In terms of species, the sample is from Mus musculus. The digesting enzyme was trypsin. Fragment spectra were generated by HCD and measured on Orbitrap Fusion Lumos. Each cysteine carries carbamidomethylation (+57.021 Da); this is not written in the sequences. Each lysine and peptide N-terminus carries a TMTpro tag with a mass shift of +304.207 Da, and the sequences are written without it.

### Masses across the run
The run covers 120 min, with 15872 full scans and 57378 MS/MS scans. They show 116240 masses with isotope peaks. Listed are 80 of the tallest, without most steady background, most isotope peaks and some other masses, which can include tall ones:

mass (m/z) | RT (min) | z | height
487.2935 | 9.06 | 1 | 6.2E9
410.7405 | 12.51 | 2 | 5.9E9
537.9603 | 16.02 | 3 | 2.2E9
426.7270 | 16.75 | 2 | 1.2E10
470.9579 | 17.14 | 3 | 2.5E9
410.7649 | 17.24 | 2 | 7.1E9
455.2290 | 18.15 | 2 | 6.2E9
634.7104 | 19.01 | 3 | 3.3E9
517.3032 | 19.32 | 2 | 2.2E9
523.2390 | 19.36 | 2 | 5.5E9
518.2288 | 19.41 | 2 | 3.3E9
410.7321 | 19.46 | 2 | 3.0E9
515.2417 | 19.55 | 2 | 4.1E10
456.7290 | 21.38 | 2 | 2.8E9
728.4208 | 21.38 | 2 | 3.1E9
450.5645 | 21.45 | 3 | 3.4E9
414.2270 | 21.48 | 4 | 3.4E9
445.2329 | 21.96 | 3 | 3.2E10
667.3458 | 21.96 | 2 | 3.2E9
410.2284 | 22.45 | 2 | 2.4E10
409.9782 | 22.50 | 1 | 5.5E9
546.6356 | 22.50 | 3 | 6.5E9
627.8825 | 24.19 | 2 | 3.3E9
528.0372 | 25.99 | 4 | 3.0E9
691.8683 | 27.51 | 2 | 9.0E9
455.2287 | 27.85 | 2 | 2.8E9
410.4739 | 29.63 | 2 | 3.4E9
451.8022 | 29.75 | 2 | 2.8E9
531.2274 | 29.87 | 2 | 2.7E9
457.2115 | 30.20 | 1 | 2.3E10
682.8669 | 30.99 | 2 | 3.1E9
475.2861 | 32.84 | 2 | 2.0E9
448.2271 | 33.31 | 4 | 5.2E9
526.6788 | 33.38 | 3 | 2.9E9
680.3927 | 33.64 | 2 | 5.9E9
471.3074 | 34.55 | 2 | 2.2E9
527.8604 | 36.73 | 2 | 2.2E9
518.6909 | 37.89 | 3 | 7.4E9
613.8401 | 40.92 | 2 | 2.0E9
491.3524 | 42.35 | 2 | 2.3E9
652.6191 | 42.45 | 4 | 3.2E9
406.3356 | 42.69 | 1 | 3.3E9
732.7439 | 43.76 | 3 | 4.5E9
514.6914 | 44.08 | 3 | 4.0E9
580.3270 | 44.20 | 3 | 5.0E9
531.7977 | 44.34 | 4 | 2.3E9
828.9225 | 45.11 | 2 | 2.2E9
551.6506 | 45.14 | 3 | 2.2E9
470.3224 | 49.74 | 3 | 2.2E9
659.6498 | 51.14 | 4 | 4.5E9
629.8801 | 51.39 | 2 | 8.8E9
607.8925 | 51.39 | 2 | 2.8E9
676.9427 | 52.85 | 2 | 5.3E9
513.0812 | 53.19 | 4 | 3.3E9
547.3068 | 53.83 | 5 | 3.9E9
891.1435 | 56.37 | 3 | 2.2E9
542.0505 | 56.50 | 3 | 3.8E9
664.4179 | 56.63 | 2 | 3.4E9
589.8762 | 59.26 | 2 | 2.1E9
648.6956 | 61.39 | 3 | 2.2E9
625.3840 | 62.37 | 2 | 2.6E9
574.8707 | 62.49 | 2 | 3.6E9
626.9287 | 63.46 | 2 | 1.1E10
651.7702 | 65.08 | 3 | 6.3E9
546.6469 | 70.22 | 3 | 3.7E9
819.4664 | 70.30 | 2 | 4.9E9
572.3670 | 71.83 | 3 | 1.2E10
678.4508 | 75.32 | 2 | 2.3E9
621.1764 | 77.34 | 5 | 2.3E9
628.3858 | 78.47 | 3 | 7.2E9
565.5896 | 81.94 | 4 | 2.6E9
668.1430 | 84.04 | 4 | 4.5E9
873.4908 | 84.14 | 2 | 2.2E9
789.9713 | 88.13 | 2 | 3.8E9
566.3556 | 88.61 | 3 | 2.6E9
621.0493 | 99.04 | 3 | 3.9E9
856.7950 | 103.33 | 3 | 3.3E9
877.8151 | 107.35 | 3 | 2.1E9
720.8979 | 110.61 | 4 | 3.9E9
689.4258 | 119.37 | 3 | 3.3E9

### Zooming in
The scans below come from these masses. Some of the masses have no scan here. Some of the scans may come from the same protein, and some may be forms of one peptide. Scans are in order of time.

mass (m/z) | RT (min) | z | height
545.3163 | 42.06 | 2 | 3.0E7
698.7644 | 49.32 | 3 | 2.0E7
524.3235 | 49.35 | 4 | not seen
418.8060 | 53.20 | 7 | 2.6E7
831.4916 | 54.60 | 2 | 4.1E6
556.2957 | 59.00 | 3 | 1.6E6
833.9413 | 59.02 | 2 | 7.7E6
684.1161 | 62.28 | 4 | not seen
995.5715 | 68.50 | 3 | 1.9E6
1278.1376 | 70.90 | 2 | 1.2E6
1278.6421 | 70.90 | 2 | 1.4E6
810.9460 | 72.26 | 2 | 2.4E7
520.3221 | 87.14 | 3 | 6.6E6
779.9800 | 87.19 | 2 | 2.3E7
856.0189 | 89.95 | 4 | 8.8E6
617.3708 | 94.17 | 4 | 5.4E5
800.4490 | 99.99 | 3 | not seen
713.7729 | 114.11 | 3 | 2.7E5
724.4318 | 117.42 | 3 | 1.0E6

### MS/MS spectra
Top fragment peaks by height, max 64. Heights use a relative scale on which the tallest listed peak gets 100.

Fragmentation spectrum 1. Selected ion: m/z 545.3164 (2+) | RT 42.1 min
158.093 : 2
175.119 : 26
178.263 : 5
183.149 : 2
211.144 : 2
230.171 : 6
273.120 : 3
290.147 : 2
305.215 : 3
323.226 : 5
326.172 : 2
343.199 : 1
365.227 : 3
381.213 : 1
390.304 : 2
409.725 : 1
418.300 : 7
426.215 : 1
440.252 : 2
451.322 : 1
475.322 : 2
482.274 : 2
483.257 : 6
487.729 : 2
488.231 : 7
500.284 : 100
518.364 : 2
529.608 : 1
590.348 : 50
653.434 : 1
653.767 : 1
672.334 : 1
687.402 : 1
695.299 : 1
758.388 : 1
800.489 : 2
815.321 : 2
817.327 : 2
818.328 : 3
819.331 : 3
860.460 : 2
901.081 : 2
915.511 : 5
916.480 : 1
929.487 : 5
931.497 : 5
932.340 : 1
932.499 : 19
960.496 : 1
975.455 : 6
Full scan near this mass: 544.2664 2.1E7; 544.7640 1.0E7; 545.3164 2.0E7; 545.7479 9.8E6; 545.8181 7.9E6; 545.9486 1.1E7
Candidate: IGDPLDR (high)
Assigned peaks: y4 = 500.28; b3 = 590.35; y1 = 175.12; b1 = 418.30; y4-NH3 = 483.26; b6 = 915.51; tag ion = 305.22; y2-NH3 = 273.12; a1 = 390.30; y4-H2O = 482.27; b2 = 475.32; int. PL-CO = 183.15; y1-NH3 = 158.09; int. DPL = 326.17; y2 = 290.15; int. PL = 211.14; b5 = 800.49; y6 = 672.33; b4 = 687.40

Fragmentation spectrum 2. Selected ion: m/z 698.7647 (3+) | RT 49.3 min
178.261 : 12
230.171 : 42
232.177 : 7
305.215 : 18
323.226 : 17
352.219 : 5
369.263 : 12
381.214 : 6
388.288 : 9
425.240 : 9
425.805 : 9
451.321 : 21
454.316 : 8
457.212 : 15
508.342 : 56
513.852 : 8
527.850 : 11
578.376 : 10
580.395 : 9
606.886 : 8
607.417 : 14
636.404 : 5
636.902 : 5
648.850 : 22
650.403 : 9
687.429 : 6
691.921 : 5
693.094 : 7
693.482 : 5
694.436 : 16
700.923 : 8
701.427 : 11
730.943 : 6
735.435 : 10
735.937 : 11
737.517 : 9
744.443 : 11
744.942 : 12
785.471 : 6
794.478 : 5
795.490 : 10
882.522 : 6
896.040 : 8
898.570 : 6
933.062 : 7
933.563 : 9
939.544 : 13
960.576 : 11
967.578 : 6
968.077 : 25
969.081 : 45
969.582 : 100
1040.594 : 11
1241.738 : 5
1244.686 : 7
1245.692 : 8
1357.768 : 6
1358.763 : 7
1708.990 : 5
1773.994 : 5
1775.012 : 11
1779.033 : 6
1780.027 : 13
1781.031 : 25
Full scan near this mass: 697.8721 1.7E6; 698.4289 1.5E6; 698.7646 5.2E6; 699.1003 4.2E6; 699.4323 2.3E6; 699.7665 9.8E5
Candidate: KLGFTGSTSVGK (high)
Assigned peaks: y2 = 508.34; y1 = 451.32; tag ion = 305.22; y4 = 694.44; y3 = 607.42; y7 = 939.54; b1++ = 369.26; b9++ isotope = 744.94; b9-H2O++ isotope = 735.94; b4++ = 527.85; b9++ = 744.44; b8++ isotope = 701.43; y8 = 1040.59; b9-H2O++ = 735.44; y5 = 795.49; b5++ = 578.38; b7++ = 650.40; b2++ = 425.81; b1 = 737.52; y10 isotope = 1245.69; b8++ = 700.92; b6++ = 606.89; b3++ = 454.32; y10 = 1244.69; y11 isotope = 1358.76; p-NH3+++ = 693.09; y11 = 1357.77; y6 = 882.52; b8-H2O++ = 691.92

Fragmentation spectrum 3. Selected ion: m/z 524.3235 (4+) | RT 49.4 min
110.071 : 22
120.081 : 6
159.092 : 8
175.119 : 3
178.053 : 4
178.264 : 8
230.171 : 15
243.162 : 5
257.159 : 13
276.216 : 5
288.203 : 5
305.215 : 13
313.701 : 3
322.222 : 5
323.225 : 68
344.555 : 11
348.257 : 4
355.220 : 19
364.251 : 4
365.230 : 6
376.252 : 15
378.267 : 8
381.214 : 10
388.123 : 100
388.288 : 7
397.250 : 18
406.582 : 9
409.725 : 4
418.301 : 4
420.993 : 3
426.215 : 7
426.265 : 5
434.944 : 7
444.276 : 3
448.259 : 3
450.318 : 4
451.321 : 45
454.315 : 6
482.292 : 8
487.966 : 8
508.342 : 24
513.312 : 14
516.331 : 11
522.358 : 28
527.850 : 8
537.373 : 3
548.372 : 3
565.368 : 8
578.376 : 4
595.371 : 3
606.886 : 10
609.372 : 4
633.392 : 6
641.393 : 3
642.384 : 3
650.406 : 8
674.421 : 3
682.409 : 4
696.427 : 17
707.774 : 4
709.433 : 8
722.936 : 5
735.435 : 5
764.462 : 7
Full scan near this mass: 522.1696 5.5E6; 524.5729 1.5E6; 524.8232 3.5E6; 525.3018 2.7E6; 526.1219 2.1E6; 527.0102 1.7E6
The same neutral mass as scan 2, in a different charge state and at about the same time. Recurring here: that scan's b3++, b4++, b5++, b6++, b7++, y1 and y2.
Candidate: KLGFTGSTSVGK (high)
Assigned peaks: y1 = 451.32; y2 = 508.34; tag ion = 305.22; b6++ = 606.89; b7++ = 650.41; b4++ = 527.85; b3++ = 454.32; imm(F) = 120.08; b9-H2O++ = 735.44; b5++ = 578.38; b7-H2O++ = 641.39

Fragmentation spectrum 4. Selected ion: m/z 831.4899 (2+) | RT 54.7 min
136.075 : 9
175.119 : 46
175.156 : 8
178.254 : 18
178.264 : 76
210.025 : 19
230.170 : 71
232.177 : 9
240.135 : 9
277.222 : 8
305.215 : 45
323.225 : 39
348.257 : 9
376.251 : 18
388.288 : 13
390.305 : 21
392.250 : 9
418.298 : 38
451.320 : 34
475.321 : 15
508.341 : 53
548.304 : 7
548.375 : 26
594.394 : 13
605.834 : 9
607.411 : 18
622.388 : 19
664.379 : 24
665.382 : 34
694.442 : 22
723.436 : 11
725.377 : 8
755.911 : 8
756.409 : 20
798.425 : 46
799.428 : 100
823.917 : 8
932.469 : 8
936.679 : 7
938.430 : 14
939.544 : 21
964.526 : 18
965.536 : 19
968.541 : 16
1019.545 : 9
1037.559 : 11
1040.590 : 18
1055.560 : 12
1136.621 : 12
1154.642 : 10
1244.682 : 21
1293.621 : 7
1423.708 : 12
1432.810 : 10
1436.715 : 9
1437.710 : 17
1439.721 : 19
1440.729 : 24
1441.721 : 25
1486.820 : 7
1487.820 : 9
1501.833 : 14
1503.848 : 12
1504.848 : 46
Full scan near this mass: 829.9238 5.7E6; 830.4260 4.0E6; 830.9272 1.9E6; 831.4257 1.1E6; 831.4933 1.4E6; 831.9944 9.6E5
Compared with scan 2, this peptide measures about 432.31 Da lighter. Shared peaks include that scan's y1, y2, y3, y4, y7, y8 and y10.
Candidate: LGFTGSTSVGK (high)
Assigned peaks: y2 = 508.34; tag ion = 305.22; b1 = 418.30; y1 = 451.32; y4 = 694.44; a1 = 390.31; y10 = 1244.68; y7 = 939.54; b3 = 622.39; y3 = 607.41; y8 = 1040.59; b7 = 968.54; b2 = 475.32; a3 = 594.39; b9-H2O = 1136.62; b8 = 1055.56; b8-H2O = 1037.56; b4 = 723.44; b9 = 1154.64

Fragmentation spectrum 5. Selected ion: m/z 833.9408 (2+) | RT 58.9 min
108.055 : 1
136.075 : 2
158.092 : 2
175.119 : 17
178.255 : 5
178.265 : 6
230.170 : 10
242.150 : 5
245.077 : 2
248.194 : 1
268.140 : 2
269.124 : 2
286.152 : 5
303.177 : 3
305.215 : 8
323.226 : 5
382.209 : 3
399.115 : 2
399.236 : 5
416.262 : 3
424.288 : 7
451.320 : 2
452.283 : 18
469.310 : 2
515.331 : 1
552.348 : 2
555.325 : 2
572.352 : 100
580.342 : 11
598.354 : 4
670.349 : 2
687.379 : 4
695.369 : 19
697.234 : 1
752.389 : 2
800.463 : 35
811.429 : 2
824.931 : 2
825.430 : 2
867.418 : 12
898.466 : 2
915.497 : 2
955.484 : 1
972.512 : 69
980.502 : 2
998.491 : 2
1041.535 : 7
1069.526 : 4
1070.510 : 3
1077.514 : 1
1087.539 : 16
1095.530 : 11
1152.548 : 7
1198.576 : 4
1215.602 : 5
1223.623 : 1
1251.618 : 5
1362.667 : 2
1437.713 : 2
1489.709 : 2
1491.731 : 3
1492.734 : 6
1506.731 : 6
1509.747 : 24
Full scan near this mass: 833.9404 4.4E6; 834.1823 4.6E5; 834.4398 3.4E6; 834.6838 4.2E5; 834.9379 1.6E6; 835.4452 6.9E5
Candidate: FQN(deam)GDIDGVLQR (high)
Assigned peaks: y5 = 572.35; y9 = 972.51; y7 = 800.46; b3 = 695.37; b1 = 452.28; y1 = 175.12; y10 = 1087.54; b5 = 867.42; b7 = 1095.53; b2 = 580.34; tag ion = 305.22; a1 = 424.29; b8 = 1152.55; y2-NH3 = 286.15; int. LQ = 242.15; y11 = 1215.60; y3-NH3 = 399.24; b9 = 1251.62; y10-H2O = 1069.53; y6 = 687.38; y11-NH3 = 1198.58; y3 = 416.26; y2 = 303.18; y10-NH3 = 1070.51; y5-NH3 = 555.33; b4 = 752.39; p-NH3++ = 825.43; a2 = 552.35; y1-NH3 = 158.09; b6 = 980.50; y6-NH3 = 670.35; y8-NH3 = 898.47; p-H2O++ = 824.93; y8 = 915.50; y4 = 515.33; a9 = 1223.62; y9-NH3 = 955.48; b7-H2O = 1077.51

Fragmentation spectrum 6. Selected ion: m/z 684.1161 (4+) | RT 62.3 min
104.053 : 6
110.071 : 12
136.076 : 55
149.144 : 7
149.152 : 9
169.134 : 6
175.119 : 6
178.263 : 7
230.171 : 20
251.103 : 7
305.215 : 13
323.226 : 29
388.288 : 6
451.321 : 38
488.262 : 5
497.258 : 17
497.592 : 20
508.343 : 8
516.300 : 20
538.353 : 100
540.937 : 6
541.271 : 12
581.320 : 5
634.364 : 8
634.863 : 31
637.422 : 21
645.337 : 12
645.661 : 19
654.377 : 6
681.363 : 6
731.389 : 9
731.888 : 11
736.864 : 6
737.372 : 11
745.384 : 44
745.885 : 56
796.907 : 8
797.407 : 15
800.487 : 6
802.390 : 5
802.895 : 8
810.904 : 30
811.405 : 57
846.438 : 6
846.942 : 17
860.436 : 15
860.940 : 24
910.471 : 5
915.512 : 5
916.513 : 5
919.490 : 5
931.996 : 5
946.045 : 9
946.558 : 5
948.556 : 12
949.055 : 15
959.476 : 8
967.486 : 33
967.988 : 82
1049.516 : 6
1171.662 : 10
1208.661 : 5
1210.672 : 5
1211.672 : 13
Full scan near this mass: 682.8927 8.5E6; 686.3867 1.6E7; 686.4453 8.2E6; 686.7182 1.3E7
Candidate: RLRGEDEEAEMVVDYVSK (high)
Assigned peaks: y2 = 538.35; b11++ isotope = 811.41; b10++ isotope = 745.89; imm(Y) = 136.08; b10++ = 745.38; y1 = 451.32; b14++ = 967.49; b11++ = 810.90; b12++ isotope = 860.94; y3 = 637.42; b6++ = 516.30; b10+++ isotope = 497.59; b10+++ = 497.26; b12++ = 860.44; tag ion = 305.22; b8++ = 645.34; b11-NH3++ isotope = 802.90; imm(M) = 104.05; b10-NH3++ = 736.86; y4 = 800.49; b11+++ = 540.94; b11-NH3++ = 802.39; y5 isotope = 916.51; y5 = 915.51

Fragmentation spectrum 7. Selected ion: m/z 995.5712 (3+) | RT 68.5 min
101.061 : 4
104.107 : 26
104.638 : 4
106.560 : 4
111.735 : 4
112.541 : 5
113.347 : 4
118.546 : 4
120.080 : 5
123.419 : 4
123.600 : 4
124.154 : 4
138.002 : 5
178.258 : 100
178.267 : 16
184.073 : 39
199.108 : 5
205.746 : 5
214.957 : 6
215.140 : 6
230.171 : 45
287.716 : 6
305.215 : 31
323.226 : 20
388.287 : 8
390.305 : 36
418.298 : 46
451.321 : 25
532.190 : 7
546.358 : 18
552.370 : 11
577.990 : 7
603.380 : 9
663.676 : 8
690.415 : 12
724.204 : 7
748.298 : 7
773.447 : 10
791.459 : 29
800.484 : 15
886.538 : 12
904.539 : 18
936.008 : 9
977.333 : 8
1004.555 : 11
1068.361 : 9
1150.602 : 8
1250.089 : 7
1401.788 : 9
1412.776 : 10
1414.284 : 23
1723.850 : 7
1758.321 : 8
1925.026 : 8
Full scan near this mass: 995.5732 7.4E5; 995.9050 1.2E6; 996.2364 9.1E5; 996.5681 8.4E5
Candidate: IQGSTIPINQARPNYNLTFTK (high)
Assigned peaks: b1 = 418.30; a1 = 390.31; tag ion = 305.22; b5 = 791.46; y1 = 451.32; b6 = 904.54; b2 = 546.36; y4 = 800.48; b4 = 690.42; b6-H2O = 886.54; y2 = 552.37; b5-H2O = 773.45; b3 = 603.38; y13++ = 936.01; y9 = 1401.79; imm(F) = 120.08

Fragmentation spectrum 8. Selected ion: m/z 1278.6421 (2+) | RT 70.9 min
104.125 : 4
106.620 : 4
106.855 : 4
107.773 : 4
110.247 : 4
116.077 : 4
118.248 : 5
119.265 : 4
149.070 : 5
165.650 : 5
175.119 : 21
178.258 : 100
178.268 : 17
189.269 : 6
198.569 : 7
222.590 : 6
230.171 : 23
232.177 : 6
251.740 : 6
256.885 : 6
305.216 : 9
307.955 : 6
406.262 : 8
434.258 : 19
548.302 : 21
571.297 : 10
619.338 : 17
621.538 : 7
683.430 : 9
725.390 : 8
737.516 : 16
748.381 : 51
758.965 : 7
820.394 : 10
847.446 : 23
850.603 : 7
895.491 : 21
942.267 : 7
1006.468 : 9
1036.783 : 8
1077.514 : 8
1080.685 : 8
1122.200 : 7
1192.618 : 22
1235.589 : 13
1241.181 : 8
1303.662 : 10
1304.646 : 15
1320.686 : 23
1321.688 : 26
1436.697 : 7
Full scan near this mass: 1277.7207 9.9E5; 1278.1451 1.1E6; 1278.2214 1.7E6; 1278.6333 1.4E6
Candidate: ENAEVSWDQPAEGLHNWIR as its M+1 isotope (high)
Assigned peaks: b4 = 748.38; y11 isotope = 1321.69; y11 = 1320.69; b5 = 847.45; y10 = 1192.62; y1 = 175.12; b2 = 548.30; y7 = 895.49; b1 = 434.26; b3 = 619.34; b8 = 1235.59; y11-NH3 = 1303.66; y4-NH3 = 571.30; tag ion = 305.22; y5 = 725.39; a1 = 406.26

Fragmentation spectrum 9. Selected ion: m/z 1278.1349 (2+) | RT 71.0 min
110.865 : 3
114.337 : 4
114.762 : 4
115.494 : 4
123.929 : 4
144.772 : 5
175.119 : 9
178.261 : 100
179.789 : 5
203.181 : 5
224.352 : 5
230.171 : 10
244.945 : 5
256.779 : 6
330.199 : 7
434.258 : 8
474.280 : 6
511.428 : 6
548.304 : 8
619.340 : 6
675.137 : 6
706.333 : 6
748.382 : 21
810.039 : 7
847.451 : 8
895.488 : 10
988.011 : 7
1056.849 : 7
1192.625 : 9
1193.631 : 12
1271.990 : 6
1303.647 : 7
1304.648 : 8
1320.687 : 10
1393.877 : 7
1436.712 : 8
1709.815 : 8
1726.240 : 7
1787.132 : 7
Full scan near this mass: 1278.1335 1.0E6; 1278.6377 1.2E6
Candidate: ENAEVSWDQPAEGLHNWIR (high)
Assigned peaks: b4 = 748.38; y10 isotope = 1193.63; y11 = 1320.69; y7 = 895.49; y1 = 175.12; y10 = 1192.63; y11-NH3 isotope = 1304.65; b2 = 548.30; b5 = 847.45; b1 = 434.26; y11-NH3 = 1303.65; b3 = 619.34; y3 = 474.28

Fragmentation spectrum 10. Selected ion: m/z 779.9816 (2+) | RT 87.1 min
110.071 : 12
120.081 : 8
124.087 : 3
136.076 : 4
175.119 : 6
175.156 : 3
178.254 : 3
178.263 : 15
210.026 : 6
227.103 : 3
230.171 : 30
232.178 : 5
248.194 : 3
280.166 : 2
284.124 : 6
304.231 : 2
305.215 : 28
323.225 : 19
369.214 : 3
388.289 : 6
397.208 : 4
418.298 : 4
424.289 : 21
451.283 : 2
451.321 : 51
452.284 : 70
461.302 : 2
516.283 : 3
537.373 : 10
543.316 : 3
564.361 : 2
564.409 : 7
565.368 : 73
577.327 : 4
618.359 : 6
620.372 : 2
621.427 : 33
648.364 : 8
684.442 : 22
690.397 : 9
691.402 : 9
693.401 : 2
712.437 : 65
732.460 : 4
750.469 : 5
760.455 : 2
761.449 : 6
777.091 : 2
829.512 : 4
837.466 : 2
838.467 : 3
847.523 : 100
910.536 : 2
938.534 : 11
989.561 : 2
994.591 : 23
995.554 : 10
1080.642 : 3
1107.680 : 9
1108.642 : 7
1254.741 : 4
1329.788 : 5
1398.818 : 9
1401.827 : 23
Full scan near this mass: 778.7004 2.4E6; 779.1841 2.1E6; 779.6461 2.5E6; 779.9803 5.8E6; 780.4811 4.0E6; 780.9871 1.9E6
Candidate: FLFPEGIK (high)
Assigned peaks: y5 = 847.52; b2 = 565.37; b1 = 452.28; b3 = 712.44; y1 = 451.32; y3 = 621.43; tag ion = 305.22; y6 = 994.59; a3 = 684.44; a1 = 424.29; b5 = 938.53; b6 = 995.55; a2 = 537.37; y7 = 1107.68; imm(F) = 120.08; b7 = 1108.64; y2 = 564.41; int. PEG = 284.12; y4 = 750.47; int. PEGI = 397.21; y5-H2O = 829.51; y4-H2O = 732.46; int. PE = 227.10; a7 = 1080.64; a5 = 910.54

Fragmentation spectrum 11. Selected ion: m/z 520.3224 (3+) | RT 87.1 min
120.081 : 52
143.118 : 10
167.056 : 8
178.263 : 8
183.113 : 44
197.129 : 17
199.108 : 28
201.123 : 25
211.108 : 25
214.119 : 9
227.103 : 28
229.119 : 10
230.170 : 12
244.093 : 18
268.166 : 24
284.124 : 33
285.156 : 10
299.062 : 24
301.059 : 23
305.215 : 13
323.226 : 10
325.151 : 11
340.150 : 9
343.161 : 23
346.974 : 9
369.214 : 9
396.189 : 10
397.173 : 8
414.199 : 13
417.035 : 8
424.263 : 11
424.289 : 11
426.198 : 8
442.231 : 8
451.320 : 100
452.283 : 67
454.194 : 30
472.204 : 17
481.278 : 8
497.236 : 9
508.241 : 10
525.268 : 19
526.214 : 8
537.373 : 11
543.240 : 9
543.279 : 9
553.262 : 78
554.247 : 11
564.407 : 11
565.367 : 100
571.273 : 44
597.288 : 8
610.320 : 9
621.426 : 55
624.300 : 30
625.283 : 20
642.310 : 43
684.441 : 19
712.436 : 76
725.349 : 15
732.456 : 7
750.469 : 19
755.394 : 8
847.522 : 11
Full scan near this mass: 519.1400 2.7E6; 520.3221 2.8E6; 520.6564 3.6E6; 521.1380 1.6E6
The same neutral mass as scan 10, in a different charge state and at about the same time. Recurring here: scan 10's b1, b2, b3, y1, y2, y3, y4 and y5.
Candidate: FLFPEGIK (high)
Assigned peaks: b2 = 565.37; y1 = 451.32; b3 = 712.44; b1 = 452.28; y3 = 621.43; imm(F) = 120.08; int. PEG = 284.12; y4 = 750.47; a3 = 684.44; tag ion = 305.22; y5++ = 424.26; a1 = 424.29; y2 = 564.41; y5 = 847.52; a2 = 537.37; y4-H2O = 732.46

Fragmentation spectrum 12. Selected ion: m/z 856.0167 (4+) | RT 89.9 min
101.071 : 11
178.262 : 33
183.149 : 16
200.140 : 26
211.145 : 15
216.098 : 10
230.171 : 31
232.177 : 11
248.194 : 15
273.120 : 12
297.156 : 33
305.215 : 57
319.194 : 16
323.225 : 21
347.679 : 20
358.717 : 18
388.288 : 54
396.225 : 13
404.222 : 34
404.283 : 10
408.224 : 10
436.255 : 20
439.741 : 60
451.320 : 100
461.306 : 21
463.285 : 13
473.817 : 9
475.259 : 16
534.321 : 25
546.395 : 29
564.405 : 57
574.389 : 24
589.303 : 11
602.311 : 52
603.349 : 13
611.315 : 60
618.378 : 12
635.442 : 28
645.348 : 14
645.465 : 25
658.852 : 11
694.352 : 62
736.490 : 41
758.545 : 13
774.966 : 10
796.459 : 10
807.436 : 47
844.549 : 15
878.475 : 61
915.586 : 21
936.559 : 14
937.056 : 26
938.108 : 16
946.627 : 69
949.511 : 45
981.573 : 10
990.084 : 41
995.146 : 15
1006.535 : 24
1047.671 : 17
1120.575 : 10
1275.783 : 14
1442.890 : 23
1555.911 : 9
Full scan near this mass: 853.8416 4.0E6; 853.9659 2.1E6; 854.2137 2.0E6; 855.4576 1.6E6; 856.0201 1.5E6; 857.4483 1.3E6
Candidate: SAACLAAGNTLVLKPAQVTPLTALK (high)
Assigned peaks: y1 = 451.32; y6 = 946.63; b4 = 694.35; b6 = 878.48; y2 = 564.41; tag ion = 305.22; b5 = 807.44; b7 = 949.51; b14++ = 990.08; y4 = 736.49; int. PAQ = 297.16; y2-H2O = 546.40; y3 = 635.44; b3 = 534.32; int. VLK = 645.47; b8 = 1006.54; y11 = 1442.89; y7 = 1047.67; y12++ = 938.11; int. PL-CO = 183.15; int. PL = 211.15; int. PAQV = 396.23; b2 = 463.29; int. LVLK = 758.55; int. GNT = 273.12; imm(Q) = 101.07; int. NT = 216.10; b14-NH3++ = 981.57; b9 = 1120.58; y6++ = 473.82

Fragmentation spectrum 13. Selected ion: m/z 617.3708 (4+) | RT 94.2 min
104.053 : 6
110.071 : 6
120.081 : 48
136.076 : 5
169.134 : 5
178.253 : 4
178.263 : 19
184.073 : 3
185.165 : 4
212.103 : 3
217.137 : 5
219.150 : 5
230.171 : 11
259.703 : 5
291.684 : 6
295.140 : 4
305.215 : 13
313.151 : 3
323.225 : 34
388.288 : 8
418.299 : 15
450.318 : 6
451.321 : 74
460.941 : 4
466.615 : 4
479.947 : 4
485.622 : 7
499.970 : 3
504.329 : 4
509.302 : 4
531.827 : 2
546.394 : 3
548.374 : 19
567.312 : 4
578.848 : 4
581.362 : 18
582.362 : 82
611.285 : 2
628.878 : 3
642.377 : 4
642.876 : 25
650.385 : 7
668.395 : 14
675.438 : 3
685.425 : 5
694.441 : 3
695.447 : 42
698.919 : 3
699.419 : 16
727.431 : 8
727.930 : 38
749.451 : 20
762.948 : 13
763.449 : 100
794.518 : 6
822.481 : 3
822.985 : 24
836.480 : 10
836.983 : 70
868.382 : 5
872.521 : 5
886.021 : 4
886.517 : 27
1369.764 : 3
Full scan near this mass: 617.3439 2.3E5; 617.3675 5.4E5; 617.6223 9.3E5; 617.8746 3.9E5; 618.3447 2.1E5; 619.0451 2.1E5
Candidate: LGFTGSTSVGKQIMK (medium)
Assigned peaks: y2 = 582.36; y1 = 451.32; imm(F) = 120.08; y3 = 695.45; b12++ = 886.52; b1 = 418.30; tag ion = 305.22; imm(M) = 104.05; y2++ = 291.68; y11++ = 872.52; b11++ = 822.48

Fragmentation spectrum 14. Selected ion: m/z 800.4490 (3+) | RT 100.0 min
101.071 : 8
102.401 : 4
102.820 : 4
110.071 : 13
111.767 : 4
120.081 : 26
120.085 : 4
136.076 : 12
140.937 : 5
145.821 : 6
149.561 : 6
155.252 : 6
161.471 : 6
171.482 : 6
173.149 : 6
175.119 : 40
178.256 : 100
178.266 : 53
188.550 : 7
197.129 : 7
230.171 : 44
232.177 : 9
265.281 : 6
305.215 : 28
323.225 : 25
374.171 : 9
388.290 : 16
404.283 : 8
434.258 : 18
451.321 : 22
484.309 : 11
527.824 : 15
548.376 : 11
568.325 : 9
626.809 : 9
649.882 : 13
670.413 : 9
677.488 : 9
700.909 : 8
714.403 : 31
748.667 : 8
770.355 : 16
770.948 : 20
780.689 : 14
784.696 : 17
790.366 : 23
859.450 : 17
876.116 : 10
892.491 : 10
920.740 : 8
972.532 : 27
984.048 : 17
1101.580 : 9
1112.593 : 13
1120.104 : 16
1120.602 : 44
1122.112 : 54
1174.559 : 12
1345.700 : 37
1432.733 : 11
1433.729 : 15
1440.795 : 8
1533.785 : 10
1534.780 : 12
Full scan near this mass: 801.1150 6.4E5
Candidate: EKTSPFELYQFFVR (high)
Assigned peaks: y1 = 175.12; y10 = 1345.70; b7++ = 714.40; tag ion = 305.22; y7 = 972.53; imm(F) = 120.08; b8++ = 770.95; b1 = 434.26; y6 = 859.45; b4++ = 527.82; y11 isotope = 1433.73; b6++ = 649.88; imm(Y) = 136.08; y12 isotope = 1534.78; y11 = 1432.73; b3++ = 484.31; y12 = 1533.79; y8 = 1101.58; int. PFE = 374.17; y4 = 568.33; imm(Q) = 101.07

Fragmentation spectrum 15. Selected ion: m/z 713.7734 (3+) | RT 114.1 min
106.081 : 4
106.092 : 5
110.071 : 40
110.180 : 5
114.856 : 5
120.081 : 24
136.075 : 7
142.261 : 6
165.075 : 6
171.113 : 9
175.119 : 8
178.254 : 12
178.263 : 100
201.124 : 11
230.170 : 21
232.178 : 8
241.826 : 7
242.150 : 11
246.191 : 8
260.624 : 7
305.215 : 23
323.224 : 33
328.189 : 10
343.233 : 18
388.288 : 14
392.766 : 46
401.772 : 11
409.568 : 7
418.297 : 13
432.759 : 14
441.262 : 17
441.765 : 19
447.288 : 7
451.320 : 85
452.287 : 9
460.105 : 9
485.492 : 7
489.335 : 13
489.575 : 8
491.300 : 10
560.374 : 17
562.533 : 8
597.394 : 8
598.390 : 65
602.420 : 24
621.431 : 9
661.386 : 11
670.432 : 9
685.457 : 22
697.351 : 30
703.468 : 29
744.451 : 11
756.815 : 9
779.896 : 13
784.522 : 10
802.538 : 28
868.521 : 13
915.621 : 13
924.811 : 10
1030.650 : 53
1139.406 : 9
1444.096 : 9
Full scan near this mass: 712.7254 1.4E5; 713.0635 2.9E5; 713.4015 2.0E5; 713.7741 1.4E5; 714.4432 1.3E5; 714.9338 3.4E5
Candidate: LAITVLDIGAGNVFK (high)
Assigned peaks: y1 = 451.32; y2 = 598.39; b7 = 1030.65; b4 = 703.47; b5 = 802.54; imm(F) = 120.08; b3 = 602.42; tag ion = 305.22; b4-H2O = 685.46; b1 = 418.30; b6 = 915.62; y5 = 868.52; b2 = 489.34; int. IGA = 242.15; int. VLD = 328.19; b5-H2O = 784.52

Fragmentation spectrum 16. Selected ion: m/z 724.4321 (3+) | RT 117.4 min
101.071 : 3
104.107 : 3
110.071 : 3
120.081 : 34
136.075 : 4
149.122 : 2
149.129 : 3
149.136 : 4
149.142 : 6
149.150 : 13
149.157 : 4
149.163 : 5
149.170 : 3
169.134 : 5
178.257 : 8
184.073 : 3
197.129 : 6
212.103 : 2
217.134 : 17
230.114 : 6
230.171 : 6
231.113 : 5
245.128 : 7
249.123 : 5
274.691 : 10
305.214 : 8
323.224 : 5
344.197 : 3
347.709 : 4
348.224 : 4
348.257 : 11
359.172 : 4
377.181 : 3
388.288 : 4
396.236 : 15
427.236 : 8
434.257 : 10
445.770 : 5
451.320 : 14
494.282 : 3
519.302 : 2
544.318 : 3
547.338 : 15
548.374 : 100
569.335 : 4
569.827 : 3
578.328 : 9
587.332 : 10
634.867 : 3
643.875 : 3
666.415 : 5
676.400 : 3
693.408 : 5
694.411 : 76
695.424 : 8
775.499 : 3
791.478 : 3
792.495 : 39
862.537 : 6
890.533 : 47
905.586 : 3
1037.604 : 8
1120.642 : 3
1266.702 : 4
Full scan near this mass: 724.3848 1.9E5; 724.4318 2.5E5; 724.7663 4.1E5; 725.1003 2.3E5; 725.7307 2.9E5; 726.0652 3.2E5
Candidate: ELFPVFTQLPFPK (high)
Assigned peaks: y2 = 548.37; b3 = 694.41; b5 = 890.53; y4 = 792.50; imm(F) = 120.08; int. FP-CO = 217.13; b2 = 547.34; y1 = 451.32; y2++ = 274.69; b1 = 434.26; b6 = 1037.60; tag ion = 305.21; int. FP = 245.13; a5 = 862.54; int. TQ = 230.11; int. PV = 197.13; a3 = 666.42; int. PV-CO = 169.13; int. FT-H2O = 231.11; int. FT = 249.12; y3++ = 348.22; int. FTQ-H2O = 359.17; b8 = 1266.70; int. FTQ = 377.18; imm(Q) = 101.07; int. FPV = 344.20; b7-H2O = 1120.64; b3-H2O = 676.40; y5 = 905.59; int. TQ-H2O = 212.10

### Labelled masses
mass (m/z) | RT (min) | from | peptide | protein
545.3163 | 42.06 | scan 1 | IGDPLDR | Aldh1l2
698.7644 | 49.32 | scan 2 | KLGFTGSTSVGK | Aldh1l2
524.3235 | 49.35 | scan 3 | KLGFTGSTSVGK | Aldh1l2
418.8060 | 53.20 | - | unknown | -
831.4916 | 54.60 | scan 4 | LGFTGSTSVGK | Aldh1l2
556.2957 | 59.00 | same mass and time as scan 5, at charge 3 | FQN(deam)GDIDGVLQR | Aldh1l2
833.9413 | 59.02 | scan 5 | FQN(deam)GDIDGVLQR | Aldh1l2
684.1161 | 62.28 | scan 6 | RLRGEDEEAEMVVDYVSK | Aldh1l2
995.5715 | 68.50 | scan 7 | IQGSTIPINQARPNYNLTFTK | Aldh1l2
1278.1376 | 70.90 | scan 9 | ENAEVSWDQPAEGLHNWIR | Aldh1l2
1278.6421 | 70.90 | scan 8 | ENAEVSWDQPAEGLHNWIR as its M+1 isotope | Aldh1l2
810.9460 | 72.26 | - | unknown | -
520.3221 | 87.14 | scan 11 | FLFPEGIK | Aldh1l2 (or a close relative)
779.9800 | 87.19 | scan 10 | FLFPEGIK | Aldh1l2 (or a close relative)
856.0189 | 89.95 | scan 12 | SAACLAAGNTLVLKPAQVTPLTALK | Aldh1l2
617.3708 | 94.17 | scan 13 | LGFTGSTSVGKQIMK (uncertain) | Aldh1l2, if the peptide is right
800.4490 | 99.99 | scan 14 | EKTSPFELYQFFVR | Yars2
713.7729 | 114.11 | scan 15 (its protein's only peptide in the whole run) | LAITVLDIGAGNVFK | Adgrg3 (rests on one peptide)
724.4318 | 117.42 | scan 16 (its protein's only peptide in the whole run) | ELFPVFTQLPFPK | Bombesin receptor-activated protein C6orf89 homolog (Q99KU6) (rests on one peptide)

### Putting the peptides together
- Scans 1, 2, 3, 4, 5, 6, 7, 8, 9, 10, 11 and 12: 9 peptides of Mitochondrial 10-formyltetrahydrofolate dehydrogenase (Aldh1l2, Q8K009). These scans cover residues 189-196, 229-247, 415-432, 561-581, 605-629, 666-677, 757-763 and 836-847 of its 923 residues. 1 of the peptides could also come from a close relative. Scan 13 may belong here too.